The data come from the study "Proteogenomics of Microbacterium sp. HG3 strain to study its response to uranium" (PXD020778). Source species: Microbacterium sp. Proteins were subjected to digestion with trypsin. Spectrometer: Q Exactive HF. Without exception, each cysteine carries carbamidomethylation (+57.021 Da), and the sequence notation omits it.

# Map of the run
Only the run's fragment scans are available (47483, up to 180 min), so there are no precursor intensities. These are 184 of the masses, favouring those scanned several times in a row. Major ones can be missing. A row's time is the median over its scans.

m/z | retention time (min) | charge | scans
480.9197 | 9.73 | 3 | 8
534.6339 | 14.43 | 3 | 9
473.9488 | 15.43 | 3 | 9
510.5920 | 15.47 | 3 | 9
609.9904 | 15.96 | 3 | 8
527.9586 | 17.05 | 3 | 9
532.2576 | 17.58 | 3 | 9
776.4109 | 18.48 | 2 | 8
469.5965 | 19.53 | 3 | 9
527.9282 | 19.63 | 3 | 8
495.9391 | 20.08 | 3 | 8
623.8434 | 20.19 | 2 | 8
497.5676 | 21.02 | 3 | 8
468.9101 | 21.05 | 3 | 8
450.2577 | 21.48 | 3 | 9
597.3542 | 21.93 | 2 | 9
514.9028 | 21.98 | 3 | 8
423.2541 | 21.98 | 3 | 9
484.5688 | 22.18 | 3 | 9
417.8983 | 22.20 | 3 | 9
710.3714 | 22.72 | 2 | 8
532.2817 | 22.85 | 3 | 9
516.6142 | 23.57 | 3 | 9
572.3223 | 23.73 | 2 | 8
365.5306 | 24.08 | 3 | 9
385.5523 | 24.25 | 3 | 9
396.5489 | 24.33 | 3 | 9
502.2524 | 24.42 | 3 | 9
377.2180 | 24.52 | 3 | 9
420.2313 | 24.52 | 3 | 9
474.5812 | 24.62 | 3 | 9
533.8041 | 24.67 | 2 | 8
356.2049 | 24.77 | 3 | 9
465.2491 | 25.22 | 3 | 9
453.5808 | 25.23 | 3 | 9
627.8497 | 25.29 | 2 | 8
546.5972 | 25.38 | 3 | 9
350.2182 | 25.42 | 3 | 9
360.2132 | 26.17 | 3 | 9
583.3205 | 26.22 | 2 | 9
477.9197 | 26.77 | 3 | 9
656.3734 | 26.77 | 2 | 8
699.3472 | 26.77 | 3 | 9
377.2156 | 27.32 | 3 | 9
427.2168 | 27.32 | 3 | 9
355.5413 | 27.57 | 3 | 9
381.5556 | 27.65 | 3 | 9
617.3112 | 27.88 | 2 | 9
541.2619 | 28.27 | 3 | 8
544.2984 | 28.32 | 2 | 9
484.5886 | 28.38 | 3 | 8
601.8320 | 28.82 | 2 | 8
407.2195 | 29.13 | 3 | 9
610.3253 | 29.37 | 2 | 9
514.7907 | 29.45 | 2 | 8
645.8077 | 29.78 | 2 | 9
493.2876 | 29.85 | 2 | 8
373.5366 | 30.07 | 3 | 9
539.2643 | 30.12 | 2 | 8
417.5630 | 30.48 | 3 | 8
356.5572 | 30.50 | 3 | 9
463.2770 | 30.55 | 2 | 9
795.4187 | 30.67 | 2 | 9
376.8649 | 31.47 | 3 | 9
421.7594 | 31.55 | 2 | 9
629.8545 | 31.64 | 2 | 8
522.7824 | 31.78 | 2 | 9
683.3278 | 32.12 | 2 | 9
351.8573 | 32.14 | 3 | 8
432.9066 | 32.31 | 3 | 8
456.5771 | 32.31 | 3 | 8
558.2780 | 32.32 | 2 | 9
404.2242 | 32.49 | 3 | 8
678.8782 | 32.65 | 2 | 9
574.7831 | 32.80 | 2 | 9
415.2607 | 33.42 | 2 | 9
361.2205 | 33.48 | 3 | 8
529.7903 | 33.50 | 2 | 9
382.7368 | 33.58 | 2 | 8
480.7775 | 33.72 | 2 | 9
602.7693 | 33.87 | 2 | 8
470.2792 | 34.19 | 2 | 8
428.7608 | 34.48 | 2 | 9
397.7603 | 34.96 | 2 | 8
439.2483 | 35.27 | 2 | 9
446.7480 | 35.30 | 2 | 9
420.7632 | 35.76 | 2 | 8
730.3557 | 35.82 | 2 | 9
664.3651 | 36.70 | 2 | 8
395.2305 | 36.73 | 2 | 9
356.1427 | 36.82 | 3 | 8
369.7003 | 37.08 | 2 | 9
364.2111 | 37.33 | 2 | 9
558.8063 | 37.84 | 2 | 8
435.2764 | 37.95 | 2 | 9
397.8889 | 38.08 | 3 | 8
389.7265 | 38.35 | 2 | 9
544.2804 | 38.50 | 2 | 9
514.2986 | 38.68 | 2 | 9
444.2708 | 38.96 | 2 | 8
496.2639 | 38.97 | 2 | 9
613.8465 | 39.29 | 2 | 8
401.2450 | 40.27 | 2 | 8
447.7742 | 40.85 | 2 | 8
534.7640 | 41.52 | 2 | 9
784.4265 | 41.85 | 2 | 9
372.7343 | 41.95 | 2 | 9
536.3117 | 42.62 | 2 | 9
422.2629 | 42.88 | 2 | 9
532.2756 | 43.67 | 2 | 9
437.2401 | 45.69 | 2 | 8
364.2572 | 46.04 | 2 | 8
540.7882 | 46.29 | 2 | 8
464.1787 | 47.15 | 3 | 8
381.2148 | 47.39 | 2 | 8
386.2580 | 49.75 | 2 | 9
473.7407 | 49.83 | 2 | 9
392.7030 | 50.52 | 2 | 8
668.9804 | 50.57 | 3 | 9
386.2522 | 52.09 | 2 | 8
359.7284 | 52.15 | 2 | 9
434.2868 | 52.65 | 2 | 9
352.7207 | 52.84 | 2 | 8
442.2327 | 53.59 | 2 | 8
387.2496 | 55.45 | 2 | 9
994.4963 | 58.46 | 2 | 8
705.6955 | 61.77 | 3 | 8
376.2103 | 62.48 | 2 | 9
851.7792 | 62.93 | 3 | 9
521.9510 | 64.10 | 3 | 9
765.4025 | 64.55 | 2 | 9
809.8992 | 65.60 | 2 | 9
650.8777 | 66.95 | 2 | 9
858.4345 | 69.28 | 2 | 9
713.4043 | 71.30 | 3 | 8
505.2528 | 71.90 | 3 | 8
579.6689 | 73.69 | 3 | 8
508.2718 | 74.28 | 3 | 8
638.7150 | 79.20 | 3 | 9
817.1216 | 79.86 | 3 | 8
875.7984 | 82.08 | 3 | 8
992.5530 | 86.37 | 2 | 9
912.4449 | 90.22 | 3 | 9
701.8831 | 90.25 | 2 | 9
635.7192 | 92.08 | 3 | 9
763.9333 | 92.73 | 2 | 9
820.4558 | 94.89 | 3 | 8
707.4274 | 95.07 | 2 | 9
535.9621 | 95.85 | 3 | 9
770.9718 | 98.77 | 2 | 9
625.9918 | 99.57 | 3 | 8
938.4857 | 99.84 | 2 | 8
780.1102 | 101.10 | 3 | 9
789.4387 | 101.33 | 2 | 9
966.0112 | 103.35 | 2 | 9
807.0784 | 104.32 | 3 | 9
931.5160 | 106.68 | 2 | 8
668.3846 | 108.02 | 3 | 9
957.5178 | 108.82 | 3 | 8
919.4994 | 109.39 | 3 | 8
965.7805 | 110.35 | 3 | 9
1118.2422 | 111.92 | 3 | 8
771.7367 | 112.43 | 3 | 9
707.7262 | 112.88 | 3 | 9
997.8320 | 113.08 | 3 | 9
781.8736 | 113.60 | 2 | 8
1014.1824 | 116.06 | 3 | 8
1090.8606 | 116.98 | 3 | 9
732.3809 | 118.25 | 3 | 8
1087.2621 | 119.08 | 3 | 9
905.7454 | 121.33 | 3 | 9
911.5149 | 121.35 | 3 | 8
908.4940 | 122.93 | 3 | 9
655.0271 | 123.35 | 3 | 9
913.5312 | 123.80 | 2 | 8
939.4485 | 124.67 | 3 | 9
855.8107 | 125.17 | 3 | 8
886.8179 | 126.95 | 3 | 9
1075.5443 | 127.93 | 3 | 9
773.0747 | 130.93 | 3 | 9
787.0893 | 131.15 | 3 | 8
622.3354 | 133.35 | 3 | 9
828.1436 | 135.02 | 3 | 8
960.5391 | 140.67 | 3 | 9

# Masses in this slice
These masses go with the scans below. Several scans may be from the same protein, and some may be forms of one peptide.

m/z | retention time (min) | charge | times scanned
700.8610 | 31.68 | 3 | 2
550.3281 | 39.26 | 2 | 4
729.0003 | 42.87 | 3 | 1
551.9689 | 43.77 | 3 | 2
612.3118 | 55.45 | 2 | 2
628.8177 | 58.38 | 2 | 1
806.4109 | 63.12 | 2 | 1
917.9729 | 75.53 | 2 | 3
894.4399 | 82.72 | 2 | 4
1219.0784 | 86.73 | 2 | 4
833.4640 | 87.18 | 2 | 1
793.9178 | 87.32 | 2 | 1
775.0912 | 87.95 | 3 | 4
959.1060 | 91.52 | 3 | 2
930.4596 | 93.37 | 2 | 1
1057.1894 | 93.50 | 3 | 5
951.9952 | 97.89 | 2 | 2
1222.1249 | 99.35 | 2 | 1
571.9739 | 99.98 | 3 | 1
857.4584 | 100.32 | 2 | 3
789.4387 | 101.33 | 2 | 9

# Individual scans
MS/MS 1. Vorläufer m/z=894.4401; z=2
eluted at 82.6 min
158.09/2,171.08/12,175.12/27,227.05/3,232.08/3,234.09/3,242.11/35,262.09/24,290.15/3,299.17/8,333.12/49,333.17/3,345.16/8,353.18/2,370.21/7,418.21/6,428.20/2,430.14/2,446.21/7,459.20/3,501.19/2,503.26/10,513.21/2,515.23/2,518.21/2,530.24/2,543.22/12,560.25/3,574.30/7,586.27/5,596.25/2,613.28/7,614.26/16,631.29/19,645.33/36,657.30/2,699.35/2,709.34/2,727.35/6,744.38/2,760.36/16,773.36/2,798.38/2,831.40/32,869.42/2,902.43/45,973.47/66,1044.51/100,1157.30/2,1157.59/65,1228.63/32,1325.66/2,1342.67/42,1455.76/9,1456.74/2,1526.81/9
What each peak is:
- y1, 175.12
- y2, 290.15
- y5, 503.26
- y6, 574.30
- y7, 645.33
- y8, 760.36
- y9, 831.40
- y10, 902.43
- y11, 973.47
- y12, 1044.51
- y13, 1157.59
- y14, 1228.63
- y15, 1342.67
- y16, 1455.76
- b2, 262.09
- b3, 333.12
- b4, 446.21
- b5, 560.25
- b6, 631.29
- b7, 744.38
- y1-NH3, 158.09
- b4-H2O, 428.20
- b5-NH3, 543.22
- b6-H2O, 613.28
- b6-NH3, 614.26
- b8-NH3, 798.38
- b9-NH3, 869.42
- a2, 234.09
- a4, 418.21
- internal-CA, 232.08
- internal-ALN, 299.17
- internal-CAL, 345.16
- internal-ALNA, 370.21
- internal-CALN, 459.20
Assignment: TCALNALAAAADAAGGVDR (confidence 0.99)
Source protein: RidA family protein (PWF71_13050, A0AAJ5V9X6, Microbacterium maritypicum)

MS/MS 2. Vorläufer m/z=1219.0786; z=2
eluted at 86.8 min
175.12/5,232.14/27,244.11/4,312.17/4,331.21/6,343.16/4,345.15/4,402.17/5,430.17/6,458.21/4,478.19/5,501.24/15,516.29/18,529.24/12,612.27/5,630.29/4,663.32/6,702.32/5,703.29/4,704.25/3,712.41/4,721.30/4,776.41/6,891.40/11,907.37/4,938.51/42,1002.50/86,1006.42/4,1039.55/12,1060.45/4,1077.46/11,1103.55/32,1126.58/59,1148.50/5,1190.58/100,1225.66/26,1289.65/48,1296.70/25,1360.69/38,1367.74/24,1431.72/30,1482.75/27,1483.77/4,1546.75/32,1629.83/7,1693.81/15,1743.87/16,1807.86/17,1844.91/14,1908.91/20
What each peak is:
- y1, 175.12
- y2, 232.14
- y3, 331.21
- y5, 516.29
- y6, 663.32
- y7, 776.41
- y9, 1002.50
- y10, 1103.55
- y11, 1190.58
- y12, 1289.65
- y13, 1360.69
- y14, 1431.72
- y15, 1546.75
- y16, 1693.81
- y17, 1807.86
- y18, 1908.91
- b4, 343.16
- b5, 529.24
- b6, 630.29
- b8, 891.40
- b9, 1006.42
- b10, 1077.46
- b11, 1148.50
- y7-CH4SO, 712.41
- y9-CH4SO, 938.51
- y10-CH4SO, 1039.55
- y11-CH4SO, 1126.58
- y12-CH4SO, 1225.66
- y13-CH4SO, 1296.70
- y15-CH4SO, 1482.75
- y16-CH4SO, 1629.83
- y17-CH4SO, 1743.87
- y18-CH4SO, 1844.91
- b6-H2O, 612.27
- a5, 501.24
- internal-GW, 244.11
- internal-WTN, 402.17
- internal-ADGW, 430.17
- internal-TNFD, 478.19
Assignment: VADGWTNFDAAVSTPELM[Oxidation]GQVGR (confidence 0.99)
Source protein: 50S ribosomal protein L1 (rplA, A0ACD4B4H9, Microbacterium maritypicum)

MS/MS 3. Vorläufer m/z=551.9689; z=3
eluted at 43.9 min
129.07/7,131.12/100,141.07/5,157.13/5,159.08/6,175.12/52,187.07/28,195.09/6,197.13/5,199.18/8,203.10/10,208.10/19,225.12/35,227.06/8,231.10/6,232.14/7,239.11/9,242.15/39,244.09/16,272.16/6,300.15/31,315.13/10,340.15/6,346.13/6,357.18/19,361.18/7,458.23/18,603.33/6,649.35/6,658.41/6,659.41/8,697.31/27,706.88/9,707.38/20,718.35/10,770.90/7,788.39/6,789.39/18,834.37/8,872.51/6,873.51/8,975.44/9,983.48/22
What each peak is:
- y1, 175.12
- y3, 361.18
- y4, 458.23
- y13++, 706.88
- y14++, 770.90
- b2, 242.15
- b3, 357.18
- y9-NH3, 983.48
- b2-NH3, 225.12
- b3-NH3, 340.15
- internal-DAI, 300.15
- internal-QDA, 315.13
Assignment: LQDAIISGELRPGER (confidence 0.90)

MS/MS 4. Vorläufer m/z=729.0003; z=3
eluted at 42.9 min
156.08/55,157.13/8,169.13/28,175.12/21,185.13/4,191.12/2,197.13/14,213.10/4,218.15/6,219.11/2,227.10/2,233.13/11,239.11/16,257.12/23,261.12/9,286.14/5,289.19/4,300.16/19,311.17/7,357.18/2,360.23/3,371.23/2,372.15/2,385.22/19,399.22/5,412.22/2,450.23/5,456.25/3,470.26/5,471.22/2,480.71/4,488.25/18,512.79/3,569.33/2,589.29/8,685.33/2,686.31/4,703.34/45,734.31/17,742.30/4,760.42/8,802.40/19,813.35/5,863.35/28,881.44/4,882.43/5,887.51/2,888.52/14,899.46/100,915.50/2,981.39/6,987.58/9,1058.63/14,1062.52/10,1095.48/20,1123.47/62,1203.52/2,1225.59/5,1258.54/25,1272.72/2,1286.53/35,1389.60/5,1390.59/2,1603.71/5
What each peak is:
- y1, 175.12
- y4, 488.25
- y5, 589.29
- y6, 703.34
- y7, 802.40
- y8, 899.46
- y8++, 450.23
- y9, 1062.52
- y10, 1225.59
- b2, 219.11
- b6, 734.31
- b7, 863.35
- b8++, 480.71
- b9, 1123.47
- b10, 1286.53
- y4-NH3, 471.22
- y6-H2O, 685.33
- y6-NH3, 686.31
- y8-H2O, 881.44
- y8-NH3, 882.43
- a2, 191.12
- a9, 1095.48
- a10, 1258.54
- internal-PV-CO, 169.13
- internal-PV, 197.13
- internal-EP, 227.10
- internal-PY-CO, 233.13
- internal-PY, 261.12
- internal-PVN, 311.17
- internal-PVNT, 412.22
Assignment: FAERDDEPYYPVNTPTDR (confidence 0.99)
Likely interfering peptide: AIDVAVKDATLAAAK (2+), giving b2 185.13, y2 218.15, y3 289.19, b3 300.16, y4 360.23, b4 399.22, b5 470.26, b6 569.33, y8 760.42, y9 888.52, y10 987.58, y13 1272.72

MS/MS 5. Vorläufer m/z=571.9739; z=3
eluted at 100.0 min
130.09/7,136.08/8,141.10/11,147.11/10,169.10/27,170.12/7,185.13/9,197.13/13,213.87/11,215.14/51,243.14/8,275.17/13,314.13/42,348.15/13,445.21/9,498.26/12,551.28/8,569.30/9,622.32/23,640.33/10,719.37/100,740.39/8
What each peak is:
- y1, 147.11
- y3, 275.17
- y5, 551.28
- y6, 622.32
- y7, 719.37
- b2, 243.14
- y1-NH3, 130.09
- a2, 215.14
- internal-PA-CO, 141.10
- internal-PA, 169.10
- internal-IA, 185.13
- internal-PTD, 314.13
- internal-AFE, 348.15
- internal-PAFE, 445.21
- internal-PTDIA, 498.26
- internal-PTDIAA, 569.30
Assignment: ELPTDIAAALPAFEAGK (confidence 0.90)

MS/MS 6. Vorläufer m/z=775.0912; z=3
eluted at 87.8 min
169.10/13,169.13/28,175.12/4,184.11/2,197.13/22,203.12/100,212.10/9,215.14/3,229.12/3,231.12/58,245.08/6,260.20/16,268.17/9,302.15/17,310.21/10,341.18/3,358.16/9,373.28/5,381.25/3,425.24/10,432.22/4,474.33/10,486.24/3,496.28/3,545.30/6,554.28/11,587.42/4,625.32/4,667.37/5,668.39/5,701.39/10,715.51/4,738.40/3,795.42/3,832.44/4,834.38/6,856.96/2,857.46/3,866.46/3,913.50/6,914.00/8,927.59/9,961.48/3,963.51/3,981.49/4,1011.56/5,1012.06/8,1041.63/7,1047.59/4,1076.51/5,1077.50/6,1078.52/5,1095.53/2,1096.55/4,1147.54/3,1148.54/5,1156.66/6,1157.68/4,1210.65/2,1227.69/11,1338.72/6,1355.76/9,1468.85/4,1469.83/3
What each peak is:
- y2, 260.20
- y3, 373.28
- y4, 474.33
- y5, 587.42
- y6, 715.51
- y8, 927.59
- y9, 1041.63
- y10, 1156.66
- y11, 1227.69
- y12, 1355.76
- y13, 1468.85
- y15++, 856.96
- y16++, 913.50
- y18++, 1011.56
- b2, 231.12
- b3, 302.15
- y12-NH3, 1338.72
- a2, 203.12
- internal-AP, 169.10
- internal-PV-CO, 169.13
- internal-NP-CO, 184.11
- internal-PV, 197.13
- internal-NP, 212.10
- internal-IT, 215.14
- internal-LD, 229.12
- internal-DE, 245.08
- internal-VAP, 268.17
- internal-PVL, 310.21
- internal-PDK, 341.18
- internal-LDE, 358.16
- internal-APVL, 381.25
- internal-PVLD, 425.24
- internal-PVLDE, 554.28
- internal-PVLDEI, 667.37
- y15++ isotope, 857.46
- y16++ isotope, 914.00
- y18++ isotope, 1012.06
Assignment: MVAPVLDEIQADNPDKITILK (confidence 0.99)
Source protein: Thioredoxin (trxA, A0ACD4B5X6, Microbacterium maritypicum)

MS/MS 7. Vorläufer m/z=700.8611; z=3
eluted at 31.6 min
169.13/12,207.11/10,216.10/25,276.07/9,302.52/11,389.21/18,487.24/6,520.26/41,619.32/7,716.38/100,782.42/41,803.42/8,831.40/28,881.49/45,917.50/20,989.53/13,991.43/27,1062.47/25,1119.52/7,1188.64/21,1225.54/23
What each peak is: no assignments
Assignment: none found

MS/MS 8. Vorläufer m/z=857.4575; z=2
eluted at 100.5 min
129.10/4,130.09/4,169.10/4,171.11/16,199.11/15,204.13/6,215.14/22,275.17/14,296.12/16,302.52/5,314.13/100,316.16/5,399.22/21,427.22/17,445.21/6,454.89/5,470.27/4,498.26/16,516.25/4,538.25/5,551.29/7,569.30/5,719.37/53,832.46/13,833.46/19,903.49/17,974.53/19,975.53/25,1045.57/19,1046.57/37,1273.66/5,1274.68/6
The same neutral mass as scan 5, in a different charge state. Shared peaks include that scan's y3, y5 and y7.
What each peak is:
- y2, 204.13
- y3, 275.17
- y5, 551.29
- y7, 719.37
- y8, 832.46
- y9, 903.49
- y10, 974.53
- y11, 1045.57
- y13, 1273.66
- y1-H2O, 129.10
- y1-NH3, 130.09
- b5-H2O, 538.25
- a2, 215.14
- internal-PTD-H2O, 296.12
- internal-PTD, 314.13
- internal-PAF, 316.16
- internal-LPTD, 427.22
- internal-PTDIA, 498.26
- internal-PAFEA, 516.25
- internal-PTDIAA, 569.30
- y13 isotope, 1274.68
Assignment: ELPTDIAAALPAFEAGK (confidence 0.99)

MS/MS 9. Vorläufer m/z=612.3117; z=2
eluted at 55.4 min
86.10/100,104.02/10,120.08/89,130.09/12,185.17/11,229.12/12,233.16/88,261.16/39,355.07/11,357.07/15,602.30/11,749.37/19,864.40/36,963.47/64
What each peak is:
- y5, 602.30
- y6, 749.37
- y7, 864.40
- y8, 963.47
- b2, 261.16
- a2, 233.16
- Imm-L/I, 86.10
- Imm-F, 120.08
Assignment: IFVDFNQANR (confidence 0.90)
Source protein: ATP-dependent DNA ligase (F6W70_14345, A0A4Y4B796, Microbacterium maritypicum)

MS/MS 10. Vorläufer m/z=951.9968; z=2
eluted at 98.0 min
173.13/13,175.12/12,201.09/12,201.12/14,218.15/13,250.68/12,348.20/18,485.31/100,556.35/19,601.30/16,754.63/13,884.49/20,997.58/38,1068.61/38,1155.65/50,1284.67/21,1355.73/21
What each peak is:
- y2, 218.15
- y5, 485.31
- y6, 556.35
- y9, 884.49
- y10, 997.58
- y11, 1068.61
- y12, 1155.65
- y13, 1284.67
- y14, 1355.73
- b2, 201.12
- b3, 348.20
- b6-H2O, 601.30
- a2, 173.13
- internal-AE, 201.09
Assignment: SLFAEAESALEAQAPAVAK (confidence 0.99)

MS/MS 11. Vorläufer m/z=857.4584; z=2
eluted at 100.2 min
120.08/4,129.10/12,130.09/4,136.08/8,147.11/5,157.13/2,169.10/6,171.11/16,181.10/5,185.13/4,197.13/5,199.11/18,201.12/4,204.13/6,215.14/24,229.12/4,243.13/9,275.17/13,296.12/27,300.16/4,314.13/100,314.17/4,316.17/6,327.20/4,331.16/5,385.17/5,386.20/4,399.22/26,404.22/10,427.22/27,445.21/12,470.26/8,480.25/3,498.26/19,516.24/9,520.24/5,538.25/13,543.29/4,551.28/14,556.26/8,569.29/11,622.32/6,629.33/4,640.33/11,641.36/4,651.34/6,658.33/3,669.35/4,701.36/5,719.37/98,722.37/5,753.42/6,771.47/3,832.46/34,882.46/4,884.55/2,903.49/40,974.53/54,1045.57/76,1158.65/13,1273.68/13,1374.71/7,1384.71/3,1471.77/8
Same precursor as scan 8 and at about the same time. Recurring here: that scan's y3, y5, y7, y8, y9, y10, y11 and y13.
What each peak is:
- y1, 147.11
- y2, 204.13
- y3, 275.17
- y4, 404.22
- y5, 551.28
- y6, 622.32
- y7, 719.37
- y8, 832.46
- y9, 903.49
- y10, 974.53
- y11, 1045.57
- y12, 1158.65
- y13, 1273.68
- y15, 1471.77
- b2, 243.13
- b5, 556.26
- b6, 669.35
- b9, 882.46
- y1-H2O, 129.10
- y1-NH3, 130.09
- y4-H2O, 386.20
- y7-H2O, 701.36
- b5-H2O, 538.25
- b6-H2O, 651.34
- b7-H2O, 722.37
- a2, 215.14
- internal-IA-CO, 157.13
- internal-PA, 169.10
- internal-PT-CO, 171.11
- internal-PT-H2O, 181.10
- internal-IA, 185.13
- internal-PT, 199.11
- internal-DI-CO, 201.12
- internal-DI, 229.12
- internal-PTD-H2O, 296.12
- internal-DIA, 300.16
- internal-PTD, 314.13
- internal-PAF, 316.17
- internal-IAAA, 327.20
- internal-LPTD, 427.22
- internal-PAFE, 445.21
- internal-PTDIA, 498.26
- internal-PAFEA, 516.24
- internal-PTDIAA, 569.29
- Imm-F, 120.08
Assignment: ELPTDIAAALPAFEAGK (confidence 0.99)

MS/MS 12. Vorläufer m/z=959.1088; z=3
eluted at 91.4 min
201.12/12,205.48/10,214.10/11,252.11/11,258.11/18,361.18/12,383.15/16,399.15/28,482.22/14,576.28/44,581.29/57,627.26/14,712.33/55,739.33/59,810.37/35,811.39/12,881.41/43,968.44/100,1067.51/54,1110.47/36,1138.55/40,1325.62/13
What each peak is:
- y3, 361.18
- y6, 576.28
- y7, 739.33
- y8, 810.37
- y9, 881.41
- y10, 968.44
- y11, 1067.51
- y12, 1138.55
- b2, 252.11
- b3, 383.15
- b4, 482.22
- b5, 581.29
- b6, 712.33
- b10, 1110.47
- internal-DAA, 258.11
- internal-PDADID, 627.26
Assignment: NHMVVMPDADIDAAADAAVSAAYGSAGER (confidence 0.99)
Source protein: methylmalonate-semialdehyde dehydrogenase (CoA acylating) (F6W70_04280, A0AAD3X3M2, Microbacterium maritypicum)

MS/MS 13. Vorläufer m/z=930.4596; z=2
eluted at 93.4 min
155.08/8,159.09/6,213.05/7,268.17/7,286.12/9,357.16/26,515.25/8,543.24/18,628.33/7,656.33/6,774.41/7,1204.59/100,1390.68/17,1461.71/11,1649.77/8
What each peak is:
- y6, 774.41
- y10, 1204.59
- y11, 1390.68
- y12, 1461.71
- y14, 1649.77
- b3, 268.17
- b6, 656.33
- a6, 628.33
- internal-PG, 155.08
- internal-PGM, 286.12
- internal-PGMA, 357.16
- internal-PGMAW, 543.24
- Imm-W, 159.09
Assignment: IPGMAWPAFDQTQLER (confidence 0.90)
Source protein: Dipeptidase (MLI01_10630, A0A4Y4B359, Microbacterium maritypicum)

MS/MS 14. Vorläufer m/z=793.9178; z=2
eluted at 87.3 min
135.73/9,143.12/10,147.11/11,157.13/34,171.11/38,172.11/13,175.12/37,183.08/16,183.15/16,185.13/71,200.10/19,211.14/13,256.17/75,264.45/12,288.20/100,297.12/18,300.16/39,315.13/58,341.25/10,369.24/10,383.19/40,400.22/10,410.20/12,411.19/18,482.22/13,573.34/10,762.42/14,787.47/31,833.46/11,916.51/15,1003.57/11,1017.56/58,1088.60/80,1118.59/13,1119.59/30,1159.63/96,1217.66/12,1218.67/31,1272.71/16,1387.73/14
What each peak is:
- y1, 175.12
- y2, 288.20
- y7, 787.47
- y8, 916.51
- y9, 1017.56
- y10, 1088.60
- y11, 1159.63
- y12, 1272.71
- y13, 1387.73
- b2, 200.10
- b3, 315.13
- b2-NH3, 183.08
- b3-H2O, 297.12
- b4-H2O, 410.20
- b4-NH3, 411.19
- b5-NH3, 482.22
- a2, 172.11
- internal-IA-CO, 157.13
- internal-IA, 185.13
- internal-IAA, 256.17
- internal-ADI, 300.16
Assignment: QADIAATEASLLDLR (confidence 0.90)

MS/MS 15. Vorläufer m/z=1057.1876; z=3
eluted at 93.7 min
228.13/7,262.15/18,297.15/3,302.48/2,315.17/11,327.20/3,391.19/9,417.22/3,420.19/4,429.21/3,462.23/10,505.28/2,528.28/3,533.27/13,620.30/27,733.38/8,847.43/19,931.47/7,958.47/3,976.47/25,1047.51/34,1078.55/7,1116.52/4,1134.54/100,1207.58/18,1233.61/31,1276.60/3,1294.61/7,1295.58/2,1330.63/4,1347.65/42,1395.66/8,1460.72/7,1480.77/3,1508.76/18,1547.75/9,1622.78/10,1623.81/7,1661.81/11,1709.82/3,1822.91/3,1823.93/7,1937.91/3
What each peak is:
- y2, 262.15
- y3, 391.19
- y4, 462.23
- y6, 620.30
- y7, 733.38
- y8, 847.43
- y9, 976.47
- y10, 1047.51
- y11, 1134.54
- y12, 1233.61
- y13, 1347.65
- y14, 1460.72
- y15, 1547.75
- y16, 1661.81
- b5, 420.19
- b6, 533.27
- b9, 931.47
- b10, 1078.55
- b11, 1207.58
- b12, 1294.61
- b13, 1395.66
- b14, 1508.76
- b15, 1622.78
- b16, 1709.82
- b17, 1822.91
- y9-H2O, 958.47
- y11-H2O, 1116.52
- y13-NH3, 1330.63
- b12-H2O, 1276.60
- a6, 505.28
- internal-IN, 228.13
- internal-INS-H2O, 297.15
- internal-INS, 315.17
- internal-LNV, 327.20
- internal-NSLN, 429.21
Assignment: AGYGALQNRFESTINSLNVSAENLSAAESR (confidence 0.99)

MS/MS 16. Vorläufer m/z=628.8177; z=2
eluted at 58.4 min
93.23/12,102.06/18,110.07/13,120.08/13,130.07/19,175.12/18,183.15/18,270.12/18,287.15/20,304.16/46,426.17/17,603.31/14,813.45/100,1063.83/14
What each peak is:
- y1, 175.12
- y2, 304.16
- y5, 603.31
- y7, 813.45
- b3-H2O, 426.17
- a2, 287.15
- Imm-E, 102.06
Assignment: QWEPLLADER (confidence 0.45) / QWEPILADER (confidence 0.45)
The I/L forms fit the peaks equally well.
Source protein: Putative carbon starvation protein (MLI01_15980, A0A4Y4BA33, Microbacterium maritypicum)

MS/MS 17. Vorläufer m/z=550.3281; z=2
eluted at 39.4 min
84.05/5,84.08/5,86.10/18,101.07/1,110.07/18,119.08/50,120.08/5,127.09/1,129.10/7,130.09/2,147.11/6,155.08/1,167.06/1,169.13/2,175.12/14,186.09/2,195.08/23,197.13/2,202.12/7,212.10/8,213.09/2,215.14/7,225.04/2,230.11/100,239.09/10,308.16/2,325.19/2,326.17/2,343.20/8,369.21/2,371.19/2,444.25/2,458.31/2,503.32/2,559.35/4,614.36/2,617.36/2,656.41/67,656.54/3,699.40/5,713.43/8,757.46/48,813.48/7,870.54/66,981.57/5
What each peak is:
- y1, 175.12
- y4, 458.31
- y5, 559.35
- y6, 656.41
- y7, 757.46
- y8, 870.54
- b2, 230.11
- b3, 343.20
- b4, 444.25
- y9-NH3, 981.57
- b2-H2O, 212.10
- b2-NH3, 213.09
- b3-H2O, 325.19
- b3-NH3, 326.17
- a2, 202.12
- internal-IT-H2O, 197.13
- internal-IT, 215.14
- internal-PTAV, 369.21
- internal-TPTA, 371.19
- Imm-Q-NH3, 84.05
- Imm-L/I, 86.10
- Imm-Q, 101.07
Assignment: TQITPTAVIR (confidence 0.99)

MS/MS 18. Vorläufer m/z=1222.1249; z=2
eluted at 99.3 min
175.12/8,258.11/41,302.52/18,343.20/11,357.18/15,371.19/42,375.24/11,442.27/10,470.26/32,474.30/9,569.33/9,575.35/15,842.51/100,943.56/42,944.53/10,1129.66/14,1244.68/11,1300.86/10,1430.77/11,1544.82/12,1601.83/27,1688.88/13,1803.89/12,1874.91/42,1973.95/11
What each peak is:
- y1, 175.12
- y3, 375.24
- y4, 474.30
- y5, 575.35
- y8, 842.51
- y9, 943.56
- y11, 1129.66
- y12, 1244.68
- y13, 1430.77
- y14, 1544.82
- y15, 1601.83
- y16, 1688.88
- y17, 1803.89
- y18, 1874.91
- b3, 258.11
- b4, 371.19
- b5, 470.26
- b6, 569.33
- a4, 343.20
- a5, 442.27
Assignment: ADAIVVADSGNWDSVTPGLTVSLR (confidence 0.99)
Source protein: Dipeptidase (MLI01_10630, A0A4Y4B359, Microbacterium maritypicum)

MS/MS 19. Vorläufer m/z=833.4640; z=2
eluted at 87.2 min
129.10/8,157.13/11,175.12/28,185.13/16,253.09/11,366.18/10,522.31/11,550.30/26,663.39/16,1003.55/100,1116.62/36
What each peak is:
- y1, 175.12
- y9, 1003.55
- y10, 1116.62
- b2, 185.13
- b5, 550.30
- b6, 663.39
- a2, 157.13
- a5, 522.31
- internal-DH, 253.09
- internal-LDH, 366.18
Assignment: ALLDHLGITVTDLER (confidence 0.90)

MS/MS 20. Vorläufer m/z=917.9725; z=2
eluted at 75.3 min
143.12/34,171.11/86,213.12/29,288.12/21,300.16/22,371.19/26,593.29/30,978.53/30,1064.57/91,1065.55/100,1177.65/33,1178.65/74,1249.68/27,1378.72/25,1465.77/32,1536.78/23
What each peak is:
- y5, 593.29
- y10, 1064.57
- y11, 1177.65
- b2, 171.11
- b3, 300.16
- b4, 371.19
- a2, 143.12
- internal-EAS, 288.12
Assignment: AVEASEALSTALVESTTR (confidence 0.90)

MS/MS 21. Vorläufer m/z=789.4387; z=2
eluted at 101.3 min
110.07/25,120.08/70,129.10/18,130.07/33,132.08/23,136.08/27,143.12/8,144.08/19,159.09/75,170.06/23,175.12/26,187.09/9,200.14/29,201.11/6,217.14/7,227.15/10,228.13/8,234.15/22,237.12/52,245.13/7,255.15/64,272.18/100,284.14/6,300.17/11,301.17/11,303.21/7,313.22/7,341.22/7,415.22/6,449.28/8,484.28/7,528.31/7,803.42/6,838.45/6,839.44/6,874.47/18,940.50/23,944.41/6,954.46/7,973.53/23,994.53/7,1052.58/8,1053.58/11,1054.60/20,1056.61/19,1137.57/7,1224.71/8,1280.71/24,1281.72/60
What each peak is: no assignments
Assignment: no peptide assigned

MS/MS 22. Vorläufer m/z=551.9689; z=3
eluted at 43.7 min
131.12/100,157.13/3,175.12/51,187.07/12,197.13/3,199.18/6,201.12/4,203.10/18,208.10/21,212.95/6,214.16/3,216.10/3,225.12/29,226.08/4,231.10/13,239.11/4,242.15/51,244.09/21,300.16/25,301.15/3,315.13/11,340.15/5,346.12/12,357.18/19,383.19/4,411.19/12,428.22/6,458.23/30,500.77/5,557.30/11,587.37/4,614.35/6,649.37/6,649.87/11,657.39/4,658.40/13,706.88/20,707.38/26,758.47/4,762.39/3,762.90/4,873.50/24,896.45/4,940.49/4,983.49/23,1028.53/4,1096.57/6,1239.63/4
Same precursor as scan 3 and at about the same time. Shared peaks include scan 3's b2, b3, y1, y4 and y13++.
What each peak is:
- y1, 175.12
- y4, 458.23
- y9++, 500.77
- y10++, 557.30
- y12++, 649.37
- y13++, 706.88
- b2, 242.15
- b3, 357.18
- b4, 428.22
- y8-NH3, 896.45
- y9-NH3, 983.49
- y10-NH3, 1096.57
- y14-NH3++, 762.39
- b2-NH3, 225.12
- b3-NH3, 340.15
- b4-NH3, 411.19
- a2, 214.16
- internal-DA, 187.07
- internal-IS, 201.12
- internal-QD, 244.09
- internal-DAI, 300.16
- internal-QDA, 315.13
- y13++ isotope, 707.38
- y14-NH3++ isotope, 762.90
Assignment: LQDAIISGELRPGER (confidence 0.99)

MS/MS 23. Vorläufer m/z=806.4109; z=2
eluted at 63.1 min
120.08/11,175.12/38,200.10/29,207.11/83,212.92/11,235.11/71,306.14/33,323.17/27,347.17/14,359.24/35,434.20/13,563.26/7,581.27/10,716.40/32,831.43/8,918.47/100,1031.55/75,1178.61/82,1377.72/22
What each peak is:
- y1, 175.12
- y3, 359.24
- y6, 716.40
- y7, 831.43
- y8, 918.47
- y9, 1031.55
- y10, 1178.61
- y12, 1377.72
- b2, 235.11
- b3, 306.14
- b4, 434.20
- b5, 581.27
- b5-H2O, 563.26
- a2, 207.11
- internal-AQ, 200.10
- internal-FAQ, 347.17
- Imm-F, 120.08
Assignment: SFAQFLSDNKDALR (confidence 0.99)
Source protein: Dipeptidase (MLI01_10630, A0A4Y4B359, Microbacterium maritypicum)

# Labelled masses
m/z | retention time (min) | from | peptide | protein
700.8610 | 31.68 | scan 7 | no label | -
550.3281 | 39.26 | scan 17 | TQITPTAVIR | -
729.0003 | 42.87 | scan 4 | FAERDDEPYYPVNTPTDR | -
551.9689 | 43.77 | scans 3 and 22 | LQDAIISGELRPGER | -
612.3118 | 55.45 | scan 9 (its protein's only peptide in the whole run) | IFVDFNQANR | ATP-dependent DNA ligase (A0A4Y4B796) (rests on one peptide)
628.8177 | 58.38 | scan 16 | QWEPLLADER (I or L uncertain) | Putative carbon starvation protein (A0A4Y4BA33)
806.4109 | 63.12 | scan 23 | SFAQFLSDNKDALR | Dipeptidase (A0A4Y4B359)
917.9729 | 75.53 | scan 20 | AVEASEALSTALVESTTR | -
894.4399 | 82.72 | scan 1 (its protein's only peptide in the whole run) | TCALNALAAAADAAGGVDR | RidA family protein (A0AAJ5V9X6) (rests on one peptide)
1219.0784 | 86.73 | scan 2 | VADGWTNFDAAVSTPELM[Oxidation]GQVGR | rplA
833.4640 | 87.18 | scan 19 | ALLDHLGITVTDLER | -
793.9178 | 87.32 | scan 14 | QADIAATEASLLDLR | -
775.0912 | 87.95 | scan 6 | MVAPVLDEIQADNPDKITILK | trxA
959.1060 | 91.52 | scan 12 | NHMVVMPDADIDAAADAAVSAAYGSAGER | methylmalonate-semialdehyde dehydrogenase (CoA acylating) (A0AAD3X3M2)
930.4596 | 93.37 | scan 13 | IPGMAWPAFDQTQLER | Dipeptidase (A0A4Y4B359)
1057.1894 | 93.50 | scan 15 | AGYGALQNRFESTINSLNVSAENLSAAESR | -
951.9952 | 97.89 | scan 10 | SLFAEAESALEAQAPAVAK | -
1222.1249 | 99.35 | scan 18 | ADAIVVADSGNWDSVTPGLTVSLR | Dipeptidase (A0A4Y4B359)
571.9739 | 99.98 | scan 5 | ELPTDIAAALPAFEAGK | -
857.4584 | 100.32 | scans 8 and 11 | ELPTDIAAALPAFEAGK | -
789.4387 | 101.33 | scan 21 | no label | -

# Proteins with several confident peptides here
- Scans 13, 18 and 23: 3 peptides of Dipeptidase (MLI01_10630, A0A4Y4B359, Microbacterium maritypicum). These scans cover residues 53-68 and 196-233 of its 485 residues.